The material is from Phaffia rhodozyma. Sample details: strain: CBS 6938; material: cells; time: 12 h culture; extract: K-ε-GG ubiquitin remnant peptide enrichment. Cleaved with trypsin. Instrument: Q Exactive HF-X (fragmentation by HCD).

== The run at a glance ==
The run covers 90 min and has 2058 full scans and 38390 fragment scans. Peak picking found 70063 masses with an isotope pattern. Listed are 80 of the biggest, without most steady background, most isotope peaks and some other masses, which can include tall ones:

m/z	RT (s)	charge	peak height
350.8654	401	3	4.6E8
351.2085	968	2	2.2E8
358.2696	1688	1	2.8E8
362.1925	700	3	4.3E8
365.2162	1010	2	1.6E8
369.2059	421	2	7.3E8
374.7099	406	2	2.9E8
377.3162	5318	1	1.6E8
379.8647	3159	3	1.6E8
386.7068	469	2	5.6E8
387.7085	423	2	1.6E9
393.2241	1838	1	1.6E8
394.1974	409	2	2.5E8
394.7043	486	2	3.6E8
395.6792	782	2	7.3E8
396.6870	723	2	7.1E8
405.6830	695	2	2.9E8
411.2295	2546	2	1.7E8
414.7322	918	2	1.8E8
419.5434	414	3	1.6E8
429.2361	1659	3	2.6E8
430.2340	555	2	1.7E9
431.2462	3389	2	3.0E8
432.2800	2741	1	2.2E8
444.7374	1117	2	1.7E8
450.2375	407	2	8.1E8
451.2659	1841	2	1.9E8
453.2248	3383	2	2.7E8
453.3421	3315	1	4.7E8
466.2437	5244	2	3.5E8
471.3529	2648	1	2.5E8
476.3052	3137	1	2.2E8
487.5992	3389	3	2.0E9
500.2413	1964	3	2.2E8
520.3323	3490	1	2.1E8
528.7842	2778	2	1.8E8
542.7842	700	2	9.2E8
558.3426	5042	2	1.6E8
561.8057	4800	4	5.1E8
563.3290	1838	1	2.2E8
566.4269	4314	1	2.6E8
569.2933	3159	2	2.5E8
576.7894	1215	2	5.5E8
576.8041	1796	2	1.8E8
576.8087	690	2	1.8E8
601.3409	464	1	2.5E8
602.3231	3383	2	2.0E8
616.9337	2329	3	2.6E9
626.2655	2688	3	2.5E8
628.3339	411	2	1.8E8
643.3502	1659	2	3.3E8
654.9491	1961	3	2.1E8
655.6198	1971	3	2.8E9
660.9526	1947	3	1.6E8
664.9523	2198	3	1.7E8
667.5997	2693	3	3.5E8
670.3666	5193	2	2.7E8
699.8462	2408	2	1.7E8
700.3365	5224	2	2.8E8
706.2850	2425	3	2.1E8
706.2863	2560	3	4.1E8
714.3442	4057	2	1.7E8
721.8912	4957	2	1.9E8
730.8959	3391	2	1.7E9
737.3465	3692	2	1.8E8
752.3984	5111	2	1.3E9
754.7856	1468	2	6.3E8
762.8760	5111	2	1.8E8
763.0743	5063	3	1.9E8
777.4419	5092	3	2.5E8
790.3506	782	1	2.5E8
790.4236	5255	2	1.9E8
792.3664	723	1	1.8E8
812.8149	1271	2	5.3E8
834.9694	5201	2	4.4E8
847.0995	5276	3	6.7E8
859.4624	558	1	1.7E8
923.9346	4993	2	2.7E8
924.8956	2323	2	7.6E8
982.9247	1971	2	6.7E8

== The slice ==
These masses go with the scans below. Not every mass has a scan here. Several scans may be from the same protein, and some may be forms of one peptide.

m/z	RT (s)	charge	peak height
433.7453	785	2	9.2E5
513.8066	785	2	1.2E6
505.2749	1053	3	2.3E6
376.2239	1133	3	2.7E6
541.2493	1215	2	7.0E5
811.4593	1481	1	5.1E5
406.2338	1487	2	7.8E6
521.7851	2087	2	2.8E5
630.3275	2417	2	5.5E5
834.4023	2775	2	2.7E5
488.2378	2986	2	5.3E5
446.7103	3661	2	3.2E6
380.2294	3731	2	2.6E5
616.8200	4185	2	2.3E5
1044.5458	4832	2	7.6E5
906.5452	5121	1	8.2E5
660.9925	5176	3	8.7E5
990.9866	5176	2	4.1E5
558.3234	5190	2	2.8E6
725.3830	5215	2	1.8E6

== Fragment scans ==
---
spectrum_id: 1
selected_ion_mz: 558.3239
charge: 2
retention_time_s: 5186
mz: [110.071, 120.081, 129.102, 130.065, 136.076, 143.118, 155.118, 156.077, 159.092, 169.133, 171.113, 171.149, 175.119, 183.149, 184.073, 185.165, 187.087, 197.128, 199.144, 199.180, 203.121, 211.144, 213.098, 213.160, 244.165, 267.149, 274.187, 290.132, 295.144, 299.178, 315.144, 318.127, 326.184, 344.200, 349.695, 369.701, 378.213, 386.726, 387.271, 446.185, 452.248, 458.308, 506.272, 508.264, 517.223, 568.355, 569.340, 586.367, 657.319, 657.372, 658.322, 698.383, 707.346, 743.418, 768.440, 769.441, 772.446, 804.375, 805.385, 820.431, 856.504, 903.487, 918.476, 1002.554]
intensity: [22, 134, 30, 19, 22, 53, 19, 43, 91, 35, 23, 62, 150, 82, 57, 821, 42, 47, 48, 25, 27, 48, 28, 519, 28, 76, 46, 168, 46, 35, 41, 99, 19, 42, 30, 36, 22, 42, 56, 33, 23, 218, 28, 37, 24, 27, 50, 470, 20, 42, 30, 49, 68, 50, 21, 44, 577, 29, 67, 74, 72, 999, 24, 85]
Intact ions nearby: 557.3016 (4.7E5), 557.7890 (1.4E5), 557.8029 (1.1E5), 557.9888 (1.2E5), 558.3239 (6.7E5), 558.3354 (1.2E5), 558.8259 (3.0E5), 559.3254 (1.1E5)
Interpreted peaks:
m/z 159.092: Imm-W
m/z 175.119: y1
m/z 185.165: a2
m/z 213.160: b2
m/z 274.187: y2
m/z 290.132: internal MW-CO
m/z 315.144: internal WQ
m/z 318.127: internal MW
m/z 344.200: b3
m/z 378.213: y6-NH3(2+)
m/z 386.726: y6(2+)
m/z 387.271: y3
m/z 446.185: internal MWQ
m/z 452.248: y7(2+)
m/z 458.308: y4
m/z 517.223: internal MWQA
m/z 569.340: y5-NH3
m/z 586.367: y5
m/z 772.446: y6
m/z 903.487: y7
m/z 1002.554: y8
Ranked matches: {"LVMWQALVR": 0.99}
From: Uncharacterized protein (A0A0F7SIW1, Phaffia rhodozyma)

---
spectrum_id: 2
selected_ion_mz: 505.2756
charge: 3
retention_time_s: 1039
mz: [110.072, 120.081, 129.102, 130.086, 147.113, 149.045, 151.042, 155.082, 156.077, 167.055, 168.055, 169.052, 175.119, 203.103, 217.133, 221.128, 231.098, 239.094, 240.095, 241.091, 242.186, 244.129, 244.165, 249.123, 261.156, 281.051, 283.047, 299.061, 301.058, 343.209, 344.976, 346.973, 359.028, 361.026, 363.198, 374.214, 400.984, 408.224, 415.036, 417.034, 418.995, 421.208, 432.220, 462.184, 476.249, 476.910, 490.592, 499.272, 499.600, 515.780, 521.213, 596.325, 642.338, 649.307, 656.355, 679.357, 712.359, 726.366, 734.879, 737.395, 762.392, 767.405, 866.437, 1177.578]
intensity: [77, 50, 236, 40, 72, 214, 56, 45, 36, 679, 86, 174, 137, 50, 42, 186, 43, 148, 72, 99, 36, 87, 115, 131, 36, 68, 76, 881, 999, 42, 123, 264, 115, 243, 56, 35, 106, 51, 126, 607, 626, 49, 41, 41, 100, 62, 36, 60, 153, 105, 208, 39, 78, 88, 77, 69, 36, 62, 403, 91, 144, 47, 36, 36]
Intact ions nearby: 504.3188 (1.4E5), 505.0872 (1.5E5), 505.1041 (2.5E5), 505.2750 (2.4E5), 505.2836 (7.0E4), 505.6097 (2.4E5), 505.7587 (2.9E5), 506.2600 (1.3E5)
Interpreted peaks: none
Ranked matches: no peptide assigned

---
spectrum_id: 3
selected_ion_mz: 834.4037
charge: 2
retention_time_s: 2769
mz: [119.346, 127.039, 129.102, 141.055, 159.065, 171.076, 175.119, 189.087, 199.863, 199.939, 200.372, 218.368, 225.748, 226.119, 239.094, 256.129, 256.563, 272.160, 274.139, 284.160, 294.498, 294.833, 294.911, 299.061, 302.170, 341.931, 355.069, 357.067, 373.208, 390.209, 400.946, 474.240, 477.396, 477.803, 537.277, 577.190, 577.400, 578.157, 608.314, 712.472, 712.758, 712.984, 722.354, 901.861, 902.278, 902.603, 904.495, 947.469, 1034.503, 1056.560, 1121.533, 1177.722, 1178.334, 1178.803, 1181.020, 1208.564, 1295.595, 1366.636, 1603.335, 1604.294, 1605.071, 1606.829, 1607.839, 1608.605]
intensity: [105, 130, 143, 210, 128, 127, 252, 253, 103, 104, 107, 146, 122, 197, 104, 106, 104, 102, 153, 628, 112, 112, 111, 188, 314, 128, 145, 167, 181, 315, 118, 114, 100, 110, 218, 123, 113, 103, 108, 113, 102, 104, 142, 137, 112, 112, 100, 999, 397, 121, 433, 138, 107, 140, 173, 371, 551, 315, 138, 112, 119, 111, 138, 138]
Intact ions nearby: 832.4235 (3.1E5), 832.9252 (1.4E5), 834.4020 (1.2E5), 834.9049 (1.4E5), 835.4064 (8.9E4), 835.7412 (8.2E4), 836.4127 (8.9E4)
Interpreted peaks:
m/z 171.076: b2-H2O
m/z 175.119: y1
m/z 189.087: b2
m/z 226.119: internal PQ
m/z 272.160: internal SIA
m/z 284.160: b3-H2O
m/z 302.170: b3
m/z 373.208: b4
m/z 390.209: y3
m/z 474.240: y8(2+)
m/z 537.277: y4
m/z 608.314: y5
m/z 722.354: y6
m/z 947.469: y8
m/z 1034.503: y9
m/z 1121.533: y10
m/z 1208.564: y11
m/z 1295.595: y12
m/z 1366.636: y13
Ranked matches: {"TSIASSSSPQNAFSQR": 0.99}
From: Uncharacterized protein (A0A0F7SM10, Phaffia rhodozyma)

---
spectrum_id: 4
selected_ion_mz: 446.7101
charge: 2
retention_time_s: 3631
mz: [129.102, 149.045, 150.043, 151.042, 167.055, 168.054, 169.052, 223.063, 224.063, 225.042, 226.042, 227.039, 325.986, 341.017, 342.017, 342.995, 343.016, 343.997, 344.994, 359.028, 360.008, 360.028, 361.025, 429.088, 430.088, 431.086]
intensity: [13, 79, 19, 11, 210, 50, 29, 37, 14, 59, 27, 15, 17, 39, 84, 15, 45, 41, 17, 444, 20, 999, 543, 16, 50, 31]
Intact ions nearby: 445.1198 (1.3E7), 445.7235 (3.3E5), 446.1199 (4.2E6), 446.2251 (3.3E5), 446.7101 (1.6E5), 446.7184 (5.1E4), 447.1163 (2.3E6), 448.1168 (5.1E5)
Interpreted peaks:
m/z 129.102: a2
Ranked matches: {"GVWWGC[Carbamidomethyl]K": 0.60}
From: Short-chain dehydrogenase (A0A0F7SJ65, Phaffia rhodozyma), if the peptide is right

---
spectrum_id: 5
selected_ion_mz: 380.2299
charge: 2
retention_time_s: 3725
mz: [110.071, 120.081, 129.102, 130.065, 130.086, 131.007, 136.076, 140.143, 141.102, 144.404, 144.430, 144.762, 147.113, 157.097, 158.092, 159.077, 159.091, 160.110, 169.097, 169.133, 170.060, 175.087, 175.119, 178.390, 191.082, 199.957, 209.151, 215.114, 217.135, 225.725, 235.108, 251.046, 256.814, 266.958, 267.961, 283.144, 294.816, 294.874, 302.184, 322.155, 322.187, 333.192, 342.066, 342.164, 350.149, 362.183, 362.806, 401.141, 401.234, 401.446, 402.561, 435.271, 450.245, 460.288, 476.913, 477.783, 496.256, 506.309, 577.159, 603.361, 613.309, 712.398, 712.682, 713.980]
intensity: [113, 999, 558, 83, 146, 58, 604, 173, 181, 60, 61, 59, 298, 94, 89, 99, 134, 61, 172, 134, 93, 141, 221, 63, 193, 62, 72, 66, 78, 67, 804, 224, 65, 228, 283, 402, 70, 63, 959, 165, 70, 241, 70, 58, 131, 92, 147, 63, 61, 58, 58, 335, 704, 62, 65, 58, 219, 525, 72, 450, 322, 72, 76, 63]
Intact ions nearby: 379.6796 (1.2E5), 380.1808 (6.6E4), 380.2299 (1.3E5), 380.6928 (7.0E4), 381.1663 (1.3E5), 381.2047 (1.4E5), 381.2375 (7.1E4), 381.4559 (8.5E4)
Interpreted peaks:
m/z 120.081: Imm-F
m/z 129.102: a2
m/z 157.097: b2
m/z 158.092: y1-NH3
m/z 175.119: y1
m/z 302.184: y5(2+)
m/z 322.187: y2
m/z 435.271: y3
m/z 506.309: y4
m/z 603.361: y5
Ranked matches: {"GVPALFR": 0.85}
From: 5'-3' exoribonuclease (A0A0F7SIS8, Phaffia rhodozyma)

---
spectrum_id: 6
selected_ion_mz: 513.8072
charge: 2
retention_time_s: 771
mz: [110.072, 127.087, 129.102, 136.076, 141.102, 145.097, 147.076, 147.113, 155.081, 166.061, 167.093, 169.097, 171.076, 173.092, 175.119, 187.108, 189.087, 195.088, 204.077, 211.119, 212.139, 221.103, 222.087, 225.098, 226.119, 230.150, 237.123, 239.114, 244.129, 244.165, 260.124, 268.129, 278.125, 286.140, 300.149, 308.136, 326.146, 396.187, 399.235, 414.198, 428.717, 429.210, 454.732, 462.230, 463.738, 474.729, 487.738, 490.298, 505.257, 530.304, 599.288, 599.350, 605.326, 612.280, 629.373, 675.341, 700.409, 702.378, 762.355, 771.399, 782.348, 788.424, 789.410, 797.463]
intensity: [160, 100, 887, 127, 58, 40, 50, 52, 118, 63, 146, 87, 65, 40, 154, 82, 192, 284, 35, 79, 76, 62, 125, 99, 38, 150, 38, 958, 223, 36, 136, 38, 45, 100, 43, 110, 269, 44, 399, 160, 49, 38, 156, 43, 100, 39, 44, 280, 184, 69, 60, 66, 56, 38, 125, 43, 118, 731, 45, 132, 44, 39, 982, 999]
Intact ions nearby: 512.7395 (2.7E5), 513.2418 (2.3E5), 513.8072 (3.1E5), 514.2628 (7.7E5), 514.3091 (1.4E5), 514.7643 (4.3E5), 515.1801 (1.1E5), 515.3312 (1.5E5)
Interpreted peaks:
m/z 175.119: y1
m/z 212.139: b2-H2O
m/z 230.150: b2
m/z 399.235: y7(2+)
m/z 530.304: y4
m/z 629.373: y5
m/z 700.409: y6
m/z 797.463: y7
Ranked matches: {"TKPAVNQIR": 0.85}
From: Aldo/keto reductase family proteins (A0A0F7SIN2, Phaffia rhodozyma)

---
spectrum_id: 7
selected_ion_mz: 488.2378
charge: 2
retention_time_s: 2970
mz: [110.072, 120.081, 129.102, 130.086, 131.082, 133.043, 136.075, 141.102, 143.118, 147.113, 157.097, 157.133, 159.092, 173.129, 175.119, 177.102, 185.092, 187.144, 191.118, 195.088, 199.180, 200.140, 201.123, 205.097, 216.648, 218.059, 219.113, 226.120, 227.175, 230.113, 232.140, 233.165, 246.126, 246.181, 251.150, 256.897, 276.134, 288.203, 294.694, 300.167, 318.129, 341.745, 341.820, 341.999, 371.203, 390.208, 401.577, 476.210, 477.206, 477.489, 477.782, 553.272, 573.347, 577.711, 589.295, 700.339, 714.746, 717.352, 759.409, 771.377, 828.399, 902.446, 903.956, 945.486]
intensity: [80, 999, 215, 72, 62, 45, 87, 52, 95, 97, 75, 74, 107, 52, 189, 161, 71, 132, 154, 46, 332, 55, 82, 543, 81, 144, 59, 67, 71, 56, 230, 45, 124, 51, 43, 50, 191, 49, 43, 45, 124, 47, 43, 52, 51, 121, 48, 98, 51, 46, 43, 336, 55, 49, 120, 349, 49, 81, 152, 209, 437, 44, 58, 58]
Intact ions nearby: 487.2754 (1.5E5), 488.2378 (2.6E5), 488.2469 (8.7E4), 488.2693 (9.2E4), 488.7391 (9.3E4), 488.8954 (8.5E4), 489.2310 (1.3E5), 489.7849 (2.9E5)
Interpreted peaks:
m/z 120.081: Imm-F
m/z 136.075: Imm-Y
m/z 175.119: y1
m/z 177.102: a2
m/z 191.118: internal AF-CO
m/z 205.097: b2
m/z 219.113: internal AF
m/z 276.134: b3
m/z 390.208: y3
m/z 553.272: y4
m/z 700.339: y5
m/z 771.377: y6
m/z 828.399: y7
Ranked matches: {"FGAFYQSR": 0.99}
From: Uncharacterized protein (A0A0F7SIW1, Phaffia rhodozyma)

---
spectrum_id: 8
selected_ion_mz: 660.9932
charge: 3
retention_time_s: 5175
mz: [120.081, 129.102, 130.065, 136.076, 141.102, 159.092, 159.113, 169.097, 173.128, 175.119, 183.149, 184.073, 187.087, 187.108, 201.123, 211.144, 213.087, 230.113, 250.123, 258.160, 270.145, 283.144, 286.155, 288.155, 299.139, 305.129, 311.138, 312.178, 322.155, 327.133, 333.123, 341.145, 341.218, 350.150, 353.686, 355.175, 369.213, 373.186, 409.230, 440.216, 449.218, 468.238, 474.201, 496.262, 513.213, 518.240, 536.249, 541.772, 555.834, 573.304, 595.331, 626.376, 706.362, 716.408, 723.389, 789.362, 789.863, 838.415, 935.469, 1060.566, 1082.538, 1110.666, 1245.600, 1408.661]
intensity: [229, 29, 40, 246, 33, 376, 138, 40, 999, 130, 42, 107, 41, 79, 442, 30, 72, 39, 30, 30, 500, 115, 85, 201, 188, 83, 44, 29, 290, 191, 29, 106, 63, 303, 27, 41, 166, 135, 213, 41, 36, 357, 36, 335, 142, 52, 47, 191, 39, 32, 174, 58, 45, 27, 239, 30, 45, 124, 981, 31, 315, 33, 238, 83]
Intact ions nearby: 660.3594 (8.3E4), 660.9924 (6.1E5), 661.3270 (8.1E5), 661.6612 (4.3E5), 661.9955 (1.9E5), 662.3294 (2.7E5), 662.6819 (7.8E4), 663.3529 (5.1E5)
Interpreted peaks:
m/z 120.081: Imm-F
m/z 136.076: Imm-Y
m/z 159.092: Imm-W
m/z 159.113: internal SV-CO
m/z 169.097: internal SV-H2O
m/z 173.128: a2
m/z 175.119: y1
m/z 187.108: internal SV
m/z 201.123: b2
m/z 213.087: internal PD
m/z 258.160: internal VW-CO
m/z 270.145: b3-H2O
m/z 283.144: internal YF-CO
m/z 286.155: internal VW
m/z 288.155: b3
m/z 299.139: internal YY-CO
m/z 311.138: internal YF
m/z 312.178: y2
m/z 322.155: internal WY-CO
m/z 327.133: internal YY
m/z 341.145: internal PDQ
m/z 350.150: internal WY
m/z 353.686: y6-NH3(2+)
m/z 355.175: internal SVW-H2O
m/z 369.213: b4-H2O
m/z 373.186: internal SVW
m/z 409.230: y3
m/z 440.216: internal PDQV
m/z 449.218: internal VWY
m/z 468.238: y8(2+)
m/z 474.201: internal YYF
m/z 496.262: y4
m/z 513.213: internal WYY
m/z 536.249: internal SVWY
m/z 541.772: y9(2+)
m/z 573.304: b5
m/z 595.331: y5
m/z 706.362: y6-NH3
m/z 723.389: y6
m/z 789.362: y12-NH3(2+)
m/z 789.863: y12-NH3(2+) isotope
m/z 838.415: y7
m/z 935.469: y8
m/z 1082.538: y9
m/z 1245.600: y10
m/z 1408.661: y11
Ranked matches: {"SLSVWYYFPDQVSPHR": 0.99}
From: 5'-3' exoribonuclease (A0A0F7SIS8, Phaffia rhodozyma)

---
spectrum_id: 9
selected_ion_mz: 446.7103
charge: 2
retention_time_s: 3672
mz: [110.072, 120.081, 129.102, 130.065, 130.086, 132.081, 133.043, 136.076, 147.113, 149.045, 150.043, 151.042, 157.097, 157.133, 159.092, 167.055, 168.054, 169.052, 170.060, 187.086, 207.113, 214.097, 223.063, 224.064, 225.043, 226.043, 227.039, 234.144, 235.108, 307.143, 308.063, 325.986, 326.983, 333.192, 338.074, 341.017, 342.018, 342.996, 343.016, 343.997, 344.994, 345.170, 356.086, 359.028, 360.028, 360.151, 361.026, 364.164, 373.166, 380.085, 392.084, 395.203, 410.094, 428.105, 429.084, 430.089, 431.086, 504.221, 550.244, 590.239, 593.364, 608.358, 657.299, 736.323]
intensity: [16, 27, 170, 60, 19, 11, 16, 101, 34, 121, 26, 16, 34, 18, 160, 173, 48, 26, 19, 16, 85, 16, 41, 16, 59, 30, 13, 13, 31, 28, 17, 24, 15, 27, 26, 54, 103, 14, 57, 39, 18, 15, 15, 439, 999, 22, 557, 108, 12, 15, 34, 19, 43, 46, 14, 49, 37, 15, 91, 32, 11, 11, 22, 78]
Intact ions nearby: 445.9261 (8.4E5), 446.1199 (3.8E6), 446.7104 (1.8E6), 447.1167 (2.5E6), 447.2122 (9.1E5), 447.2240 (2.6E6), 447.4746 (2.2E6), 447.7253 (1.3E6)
Interpreted peaks:
m/z 129.102: a2
m/z 130.086: y1-NH3
m/z 133.043: Imm-C(cam)
m/z 147.113: y1
m/z 157.097: b2
m/z 159.092: Imm-W
m/z 307.143: y2
m/z 360.151: y5-NH3(2+)
m/z 364.164: y3
m/z 550.244: y4
m/z 736.323: y5
Ranked matches: {"GVWWGC[Carbamidomethyl]K": 0.99}
From: Short-chain dehydrogenase (A0A0F7SJ65, Phaffia rhodozyma)

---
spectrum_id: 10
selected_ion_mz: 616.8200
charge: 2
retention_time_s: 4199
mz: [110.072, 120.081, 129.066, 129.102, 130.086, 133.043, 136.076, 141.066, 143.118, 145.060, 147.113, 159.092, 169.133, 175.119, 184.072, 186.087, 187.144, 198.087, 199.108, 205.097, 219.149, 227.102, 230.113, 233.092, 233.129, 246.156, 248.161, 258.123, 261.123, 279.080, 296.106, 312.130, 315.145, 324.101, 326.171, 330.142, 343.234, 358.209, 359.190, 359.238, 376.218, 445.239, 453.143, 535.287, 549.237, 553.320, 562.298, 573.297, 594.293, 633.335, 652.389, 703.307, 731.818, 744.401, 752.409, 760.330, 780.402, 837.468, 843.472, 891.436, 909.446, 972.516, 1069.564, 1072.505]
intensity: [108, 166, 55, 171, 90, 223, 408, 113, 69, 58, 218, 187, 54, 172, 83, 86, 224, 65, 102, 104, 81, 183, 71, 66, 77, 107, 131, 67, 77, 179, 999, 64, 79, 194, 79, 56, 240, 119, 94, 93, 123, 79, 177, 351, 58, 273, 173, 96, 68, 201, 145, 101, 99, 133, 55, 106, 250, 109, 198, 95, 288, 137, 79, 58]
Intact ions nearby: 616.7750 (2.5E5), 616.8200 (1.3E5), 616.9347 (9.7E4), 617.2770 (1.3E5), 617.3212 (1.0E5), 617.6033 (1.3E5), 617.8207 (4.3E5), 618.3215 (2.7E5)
Interpreted peaks:
m/z 129.102: y1-H2O
m/z 130.086: y1-NH3
m/z 136.076: Imm-Y
m/z 147.113: y1
m/z 159.092: Imm-W
m/z 233.129: a2
m/z 261.123: b2
m/z 326.171: internal PEV
m/z 343.234: y3
m/z 535.287: y9(2+)
m/z 744.401: y6
m/z 843.472: y7
m/z 972.516: y8
m/z 1069.564: y9
Ranked matches: {"YPEVNTWPVK": 0.99}
From: Short-chain dehydrogenase (A0A0F7SJ65, Phaffia rhodozyma)
Probable second peptide in the scan: C[Carbamidomethyl]YEFAWQTK, charge 2, m/z 616.77; its peaks: y2 248.161, b2 324.101, y3 376.218, b3 453.143, y4 562.298, y5 633.335, y6 780.402, y7 909.446, y8 1072.505

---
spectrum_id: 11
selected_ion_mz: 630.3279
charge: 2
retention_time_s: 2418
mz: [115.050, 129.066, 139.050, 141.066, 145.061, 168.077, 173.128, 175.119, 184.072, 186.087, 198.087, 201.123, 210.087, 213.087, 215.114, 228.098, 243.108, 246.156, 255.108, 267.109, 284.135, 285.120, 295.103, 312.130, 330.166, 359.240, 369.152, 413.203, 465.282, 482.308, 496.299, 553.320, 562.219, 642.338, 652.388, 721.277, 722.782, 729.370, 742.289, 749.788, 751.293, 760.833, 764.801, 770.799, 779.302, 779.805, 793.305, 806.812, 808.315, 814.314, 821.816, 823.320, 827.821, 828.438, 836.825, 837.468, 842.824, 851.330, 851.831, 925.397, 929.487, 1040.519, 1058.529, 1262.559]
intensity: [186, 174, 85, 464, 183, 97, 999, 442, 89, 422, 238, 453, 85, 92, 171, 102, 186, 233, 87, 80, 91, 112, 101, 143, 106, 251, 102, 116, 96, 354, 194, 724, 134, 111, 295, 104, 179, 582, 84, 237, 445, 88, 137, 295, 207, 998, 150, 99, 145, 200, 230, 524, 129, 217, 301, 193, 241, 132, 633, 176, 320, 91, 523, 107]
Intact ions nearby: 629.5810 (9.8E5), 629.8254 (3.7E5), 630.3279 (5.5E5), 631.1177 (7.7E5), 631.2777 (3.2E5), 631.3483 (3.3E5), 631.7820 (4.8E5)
Interpreted peaks:
m/z 173.128: a2
m/z 175.119: y1
m/z 201.123: b2
m/z 330.166: b3
m/z 413.203: b4-H2O
m/z 465.282: y4-NH3
m/z 482.308: y4
m/z 642.338: y5
m/z 729.370: y6
m/z 828.438: y7
m/z 929.487: y8
m/z 1040.519: y9-H2O
m/z 1058.529: y9
Ranked matches: {"TVETVSC[Carbamidomethyl]PPIR via the M+1 peak": 0.99}
From: Uncharacterized protein (A0A0F7SIW1, Phaffia rhodozyma)

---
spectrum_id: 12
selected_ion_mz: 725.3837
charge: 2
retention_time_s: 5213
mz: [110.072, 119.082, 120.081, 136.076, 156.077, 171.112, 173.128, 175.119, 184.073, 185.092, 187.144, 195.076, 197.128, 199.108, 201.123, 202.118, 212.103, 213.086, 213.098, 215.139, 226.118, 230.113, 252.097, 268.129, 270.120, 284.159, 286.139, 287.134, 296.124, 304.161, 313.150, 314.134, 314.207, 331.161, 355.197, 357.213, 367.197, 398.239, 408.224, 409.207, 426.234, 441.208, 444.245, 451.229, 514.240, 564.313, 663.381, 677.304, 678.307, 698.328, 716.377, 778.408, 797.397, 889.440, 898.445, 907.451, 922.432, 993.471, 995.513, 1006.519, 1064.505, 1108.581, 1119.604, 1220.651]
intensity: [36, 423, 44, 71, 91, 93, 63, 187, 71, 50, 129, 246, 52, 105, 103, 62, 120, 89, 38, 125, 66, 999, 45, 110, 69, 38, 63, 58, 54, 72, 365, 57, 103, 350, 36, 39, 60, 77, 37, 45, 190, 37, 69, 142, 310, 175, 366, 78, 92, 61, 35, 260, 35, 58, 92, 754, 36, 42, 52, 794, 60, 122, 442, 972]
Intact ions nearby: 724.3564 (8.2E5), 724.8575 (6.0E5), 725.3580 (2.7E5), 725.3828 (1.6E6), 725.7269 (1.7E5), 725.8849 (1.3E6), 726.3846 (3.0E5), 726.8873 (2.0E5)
Interpreted peaks:
m/z 120.081: Imm-F
m/z 175.119: y1
m/z 187.144: internal TL-CO
m/z 197.128: internal TL-H2O
m/z 202.118: a2
m/z 212.103: b2-H2O
m/z 213.086: b2-NH3
m/z 215.139: internal TL
m/z 230.113: b2
m/z 287.134: y2-NH3
m/z 304.161: y2
m/z 313.150: b3-H2O
m/z 314.134: b3-NH3
m/z 314.207: internal TLV
m/z 331.161: b3
m/z 426.234: b4-H2O
m/z 444.245: b4
m/z 451.229: y3
m/z 564.313: y4
m/z 663.381: y5
m/z 716.377: precursor-H2O(2+)
m/z 778.408: y6
m/z 889.440: y7-H2O
m/z 907.451: y7
m/z 1006.519: y8
m/z 1119.604: y9
m/z 1220.651: y10
Ranked matches: {"TQTLVEDVLFER": 0.99}
From: Uncharacterized protein (A0A0F7SIW1, Phaffia rhodozyma)

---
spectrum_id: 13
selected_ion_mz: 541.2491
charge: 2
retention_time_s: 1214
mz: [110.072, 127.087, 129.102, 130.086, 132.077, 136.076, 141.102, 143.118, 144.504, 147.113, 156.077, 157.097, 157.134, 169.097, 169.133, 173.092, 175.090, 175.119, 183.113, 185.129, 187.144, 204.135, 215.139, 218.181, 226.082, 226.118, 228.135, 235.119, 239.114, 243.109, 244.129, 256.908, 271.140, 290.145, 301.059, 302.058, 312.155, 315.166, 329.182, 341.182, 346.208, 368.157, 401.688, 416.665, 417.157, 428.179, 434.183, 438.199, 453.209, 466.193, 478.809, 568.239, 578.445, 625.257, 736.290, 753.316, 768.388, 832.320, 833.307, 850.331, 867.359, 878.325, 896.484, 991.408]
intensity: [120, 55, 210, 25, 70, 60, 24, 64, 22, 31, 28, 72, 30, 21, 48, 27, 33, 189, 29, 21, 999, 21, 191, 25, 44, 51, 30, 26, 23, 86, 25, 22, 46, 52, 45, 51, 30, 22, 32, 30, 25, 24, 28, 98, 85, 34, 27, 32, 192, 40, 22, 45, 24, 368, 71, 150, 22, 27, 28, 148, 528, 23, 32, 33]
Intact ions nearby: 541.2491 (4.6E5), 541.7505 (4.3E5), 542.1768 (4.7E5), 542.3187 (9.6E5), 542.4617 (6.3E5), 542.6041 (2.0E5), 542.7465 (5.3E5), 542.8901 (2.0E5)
Interpreted peaks:
m/z 136.076: Imm-Y
m/z 175.119: y1
m/z 187.144: a2
m/z 215.139: b2
m/z 228.135: internal LN
m/z 243.109: internal NQ
m/z 290.145: y2
m/z 312.155: b3-NH3
m/z 329.182: b3
m/z 368.157: y6-H2O(2+)
m/z 434.183: y7(2+)
m/z 453.209: y3
m/z 568.239: y4
m/z 625.257: y5
m/z 736.290: y6-NH3
m/z 753.316: y6
m/z 850.331: y7-NH3
m/z 867.359: y7
Ranked matches: {"TLNQGDYDR": 0.99}
From: 5'-3' exoribonuclease (A0A0F7SIS8, Phaffia rhodozyma)

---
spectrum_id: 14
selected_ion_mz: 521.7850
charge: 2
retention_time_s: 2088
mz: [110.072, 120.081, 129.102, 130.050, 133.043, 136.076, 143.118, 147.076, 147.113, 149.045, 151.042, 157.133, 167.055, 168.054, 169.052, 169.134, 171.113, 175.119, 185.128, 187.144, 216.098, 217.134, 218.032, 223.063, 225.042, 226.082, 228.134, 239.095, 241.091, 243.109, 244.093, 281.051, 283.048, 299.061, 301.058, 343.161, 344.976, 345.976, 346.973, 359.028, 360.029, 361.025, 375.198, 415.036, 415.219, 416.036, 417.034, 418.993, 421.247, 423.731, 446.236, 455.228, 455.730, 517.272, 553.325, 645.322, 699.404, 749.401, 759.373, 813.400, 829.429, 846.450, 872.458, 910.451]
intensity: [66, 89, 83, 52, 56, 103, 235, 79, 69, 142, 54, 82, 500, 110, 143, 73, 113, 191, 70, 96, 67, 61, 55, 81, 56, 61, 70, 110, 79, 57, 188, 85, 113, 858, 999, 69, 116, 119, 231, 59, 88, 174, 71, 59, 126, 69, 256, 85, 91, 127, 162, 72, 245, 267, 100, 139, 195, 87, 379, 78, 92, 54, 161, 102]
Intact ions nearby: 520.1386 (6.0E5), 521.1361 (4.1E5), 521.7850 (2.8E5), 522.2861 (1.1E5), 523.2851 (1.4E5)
Interpreted peaks:
m/z 143.118: a2
m/z 171.113: b2
m/z 175.119: y1
m/z 375.198: y3
m/z 446.236: y4
m/z 517.272: y5
m/z 759.373: y7
m/z 872.458: y8
Ranked matches: {"GIINQAAAER": 0.99}
From: Uncharacterized protein (A0A0F7SIW1, Phaffia rhodozyma)

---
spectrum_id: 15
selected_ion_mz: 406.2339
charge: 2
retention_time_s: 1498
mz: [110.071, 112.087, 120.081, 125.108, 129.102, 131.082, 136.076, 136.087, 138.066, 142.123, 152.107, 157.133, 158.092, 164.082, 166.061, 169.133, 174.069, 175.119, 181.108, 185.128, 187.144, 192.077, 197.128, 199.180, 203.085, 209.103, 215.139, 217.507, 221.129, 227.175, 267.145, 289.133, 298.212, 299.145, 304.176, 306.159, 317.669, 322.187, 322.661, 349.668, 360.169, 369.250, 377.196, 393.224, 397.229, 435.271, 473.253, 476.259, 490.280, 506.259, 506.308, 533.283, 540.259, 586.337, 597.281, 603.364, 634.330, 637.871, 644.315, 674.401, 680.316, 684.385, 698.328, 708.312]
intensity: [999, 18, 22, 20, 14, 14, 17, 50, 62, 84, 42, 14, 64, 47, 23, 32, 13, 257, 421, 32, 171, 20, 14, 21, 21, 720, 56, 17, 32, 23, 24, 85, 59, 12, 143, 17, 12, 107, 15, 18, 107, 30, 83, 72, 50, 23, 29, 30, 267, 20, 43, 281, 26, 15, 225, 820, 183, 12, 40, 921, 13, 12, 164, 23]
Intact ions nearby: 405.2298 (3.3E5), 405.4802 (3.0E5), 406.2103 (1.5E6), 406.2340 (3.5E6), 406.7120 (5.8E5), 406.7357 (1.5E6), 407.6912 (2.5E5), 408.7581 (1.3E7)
Interpreted peaks:
m/z 110.071: Imm-H
m/z 112.087: Imm-R-NH3
m/z 157.133: internal AI-CO
m/z 158.092: y1-NH3
m/z 175.119: y1
m/z 181.108: a2
m/z 185.128: internal AI
m/z 199.180: internal II-CO
m/z 203.085: internal AM
m/z 209.103: b2
m/z 227.175: internal II
m/z 289.133: y2-NH3
m/z 298.212: internal AII
m/z 304.176: b3-H2O
m/z 306.159: y2
m/z 322.187: b3
m/z 360.169: y3-NH3
m/z 369.250: internal AIIA
m/z 377.196: y3
m/z 397.229: precursor-H2O(2+)
m/z 435.271: b4
m/z 473.253: y4-NH3
m/z 490.280: y4
m/z 506.308: b5
m/z 586.337: y5-NH3
m/z 603.364: y5
m/z 674.401: y6
Ranked matches: {"HAIIAMR": 0.99}
From: Short-chain dehydrogenase (A0A0F7SJ65, Phaffia rhodozyma)

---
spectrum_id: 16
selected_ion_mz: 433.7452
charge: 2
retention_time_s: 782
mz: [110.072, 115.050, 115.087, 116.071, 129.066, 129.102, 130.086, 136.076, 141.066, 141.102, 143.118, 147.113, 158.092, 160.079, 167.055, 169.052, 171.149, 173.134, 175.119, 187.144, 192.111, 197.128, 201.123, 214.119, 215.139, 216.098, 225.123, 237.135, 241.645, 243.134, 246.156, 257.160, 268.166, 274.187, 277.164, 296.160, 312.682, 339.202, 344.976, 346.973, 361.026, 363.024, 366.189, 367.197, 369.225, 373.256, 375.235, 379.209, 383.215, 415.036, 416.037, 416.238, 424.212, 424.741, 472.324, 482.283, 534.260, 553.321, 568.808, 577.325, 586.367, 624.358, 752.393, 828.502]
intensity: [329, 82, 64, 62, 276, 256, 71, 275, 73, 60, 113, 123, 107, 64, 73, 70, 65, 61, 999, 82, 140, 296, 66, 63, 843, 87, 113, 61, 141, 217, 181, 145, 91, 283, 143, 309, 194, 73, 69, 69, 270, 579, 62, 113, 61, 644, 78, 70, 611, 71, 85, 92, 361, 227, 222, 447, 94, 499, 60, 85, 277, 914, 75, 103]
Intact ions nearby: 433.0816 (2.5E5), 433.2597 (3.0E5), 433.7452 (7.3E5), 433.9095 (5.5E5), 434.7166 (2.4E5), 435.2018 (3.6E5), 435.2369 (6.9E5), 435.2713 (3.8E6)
Interpreted peaks:
m/z 110.072: Imm-H
m/z 158.092: y1-NH3
m/z 175.119: y1
m/z 215.139: a2
m/z 225.123: b2-H2O
m/z 237.135: internal VH
m/z 241.645: y4(2+)
m/z 243.134: b2
m/z 246.156: y2
m/z 277.164: y5(2+)
m/z 296.160: b3-H2O
m/z 312.682: y6(2+)
m/z 366.189: y3-NH3
m/z 367.197: b4-H2O
m/z 369.225: y7(2+)
m/z 379.209: internal AAVH
m/z 383.215: y3
m/z 424.741: precursor-H2O(2+)
m/z 482.283: y4
m/z 553.321: y5
m/z 624.358: y6
Ranked matches: {"ELAAVHAR": 0.99}
From: Short-chain dehydrogenase (A0A0F7SJ65, Phaffia rhodozyma)

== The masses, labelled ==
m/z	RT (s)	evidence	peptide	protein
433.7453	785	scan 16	ELAAVHAR	Short-chain dehydrogenase (A0A0F7SJ65)
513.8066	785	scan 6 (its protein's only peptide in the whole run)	TKPAVNQIR	Aldo/keto reductase family proteins (A0A0F7SIN2) (rests on one peptide)
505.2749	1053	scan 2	not assigned	-
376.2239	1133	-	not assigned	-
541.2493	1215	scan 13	TLNQGDYDR	5'-3' exoribonuclease (A0A0F7SIS8)
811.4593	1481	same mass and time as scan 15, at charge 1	HAIIAMR	Short-chain dehydrogenase (A0A0F7SJ65)
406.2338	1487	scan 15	HAIIAMR	Short-chain dehydrogenase (A0A0F7SJ65)
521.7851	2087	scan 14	GIINQAAAER	Uncharacterized protein (A0A0F7SIW1)
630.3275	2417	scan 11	TVETVSC[Carbamidomethyl]PPIR via the M+1 peak	Uncharacterized protein (A0A0F7SIW1)
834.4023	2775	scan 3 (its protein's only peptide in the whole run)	TSIASSSSPQNAFSQR	Uncharacterized protein (A0A0F7SM10) (rests on one peptide)
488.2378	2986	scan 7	FGAFYQSR	Uncharacterized protein (A0A0F7SIW1)
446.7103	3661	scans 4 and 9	GVWWGC[Carbamidomethyl]K	Short-chain dehydrogenase (A0A0F7SJ65)
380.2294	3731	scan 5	GVPALFR	5'-3' exoribonuclease (A0A0F7SIS8)
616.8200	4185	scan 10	YPEVNTWPVK	Short-chain dehydrogenase (A0A0F7SJ65)
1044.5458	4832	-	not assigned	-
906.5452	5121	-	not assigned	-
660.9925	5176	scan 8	SLSVWYYFPDQVSPHR	5'-3' exoribonuclease (A0A0F7SIS8)
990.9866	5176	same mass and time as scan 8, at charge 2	SLSVWYYFPDQVSPHR	5'-3' exoribonuclease (A0A0F7SIS8)
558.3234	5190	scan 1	LVMWQALVR	Uncharacterized protein (A0A0F7SIW1)
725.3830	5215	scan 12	TQTLVEDVLFER	Uncharacterized protein (A0A0F7SIW1)

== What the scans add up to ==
- Scans 1, 7, 11, 12 and 14: 5 peptides of Uncharacterized protein (A0A0F7SIW1, Phaffia rhodozyma). These scans cover residues 45-54, 122-129, 184-194, 238-246 and 268-279 of its 314 residues.
- Scans 5, 8 and 13: 3 peptides of 5'-3' exoribonuclease (A0A0F7SIS8, Phaffia rhodozyma). These scans cover residues 2-8, 863-878 and 891-899 of its 1104 residues.
- Scans 9, 10, 15 and 16: 4 peptides of Short-chain dehydrogenase (A0A0F7SJ65, Phaffia rhodozyma). These scans cover residues 54-63, 121-134 and 182-189 of its 283 residues. Scan 4 may belong here too.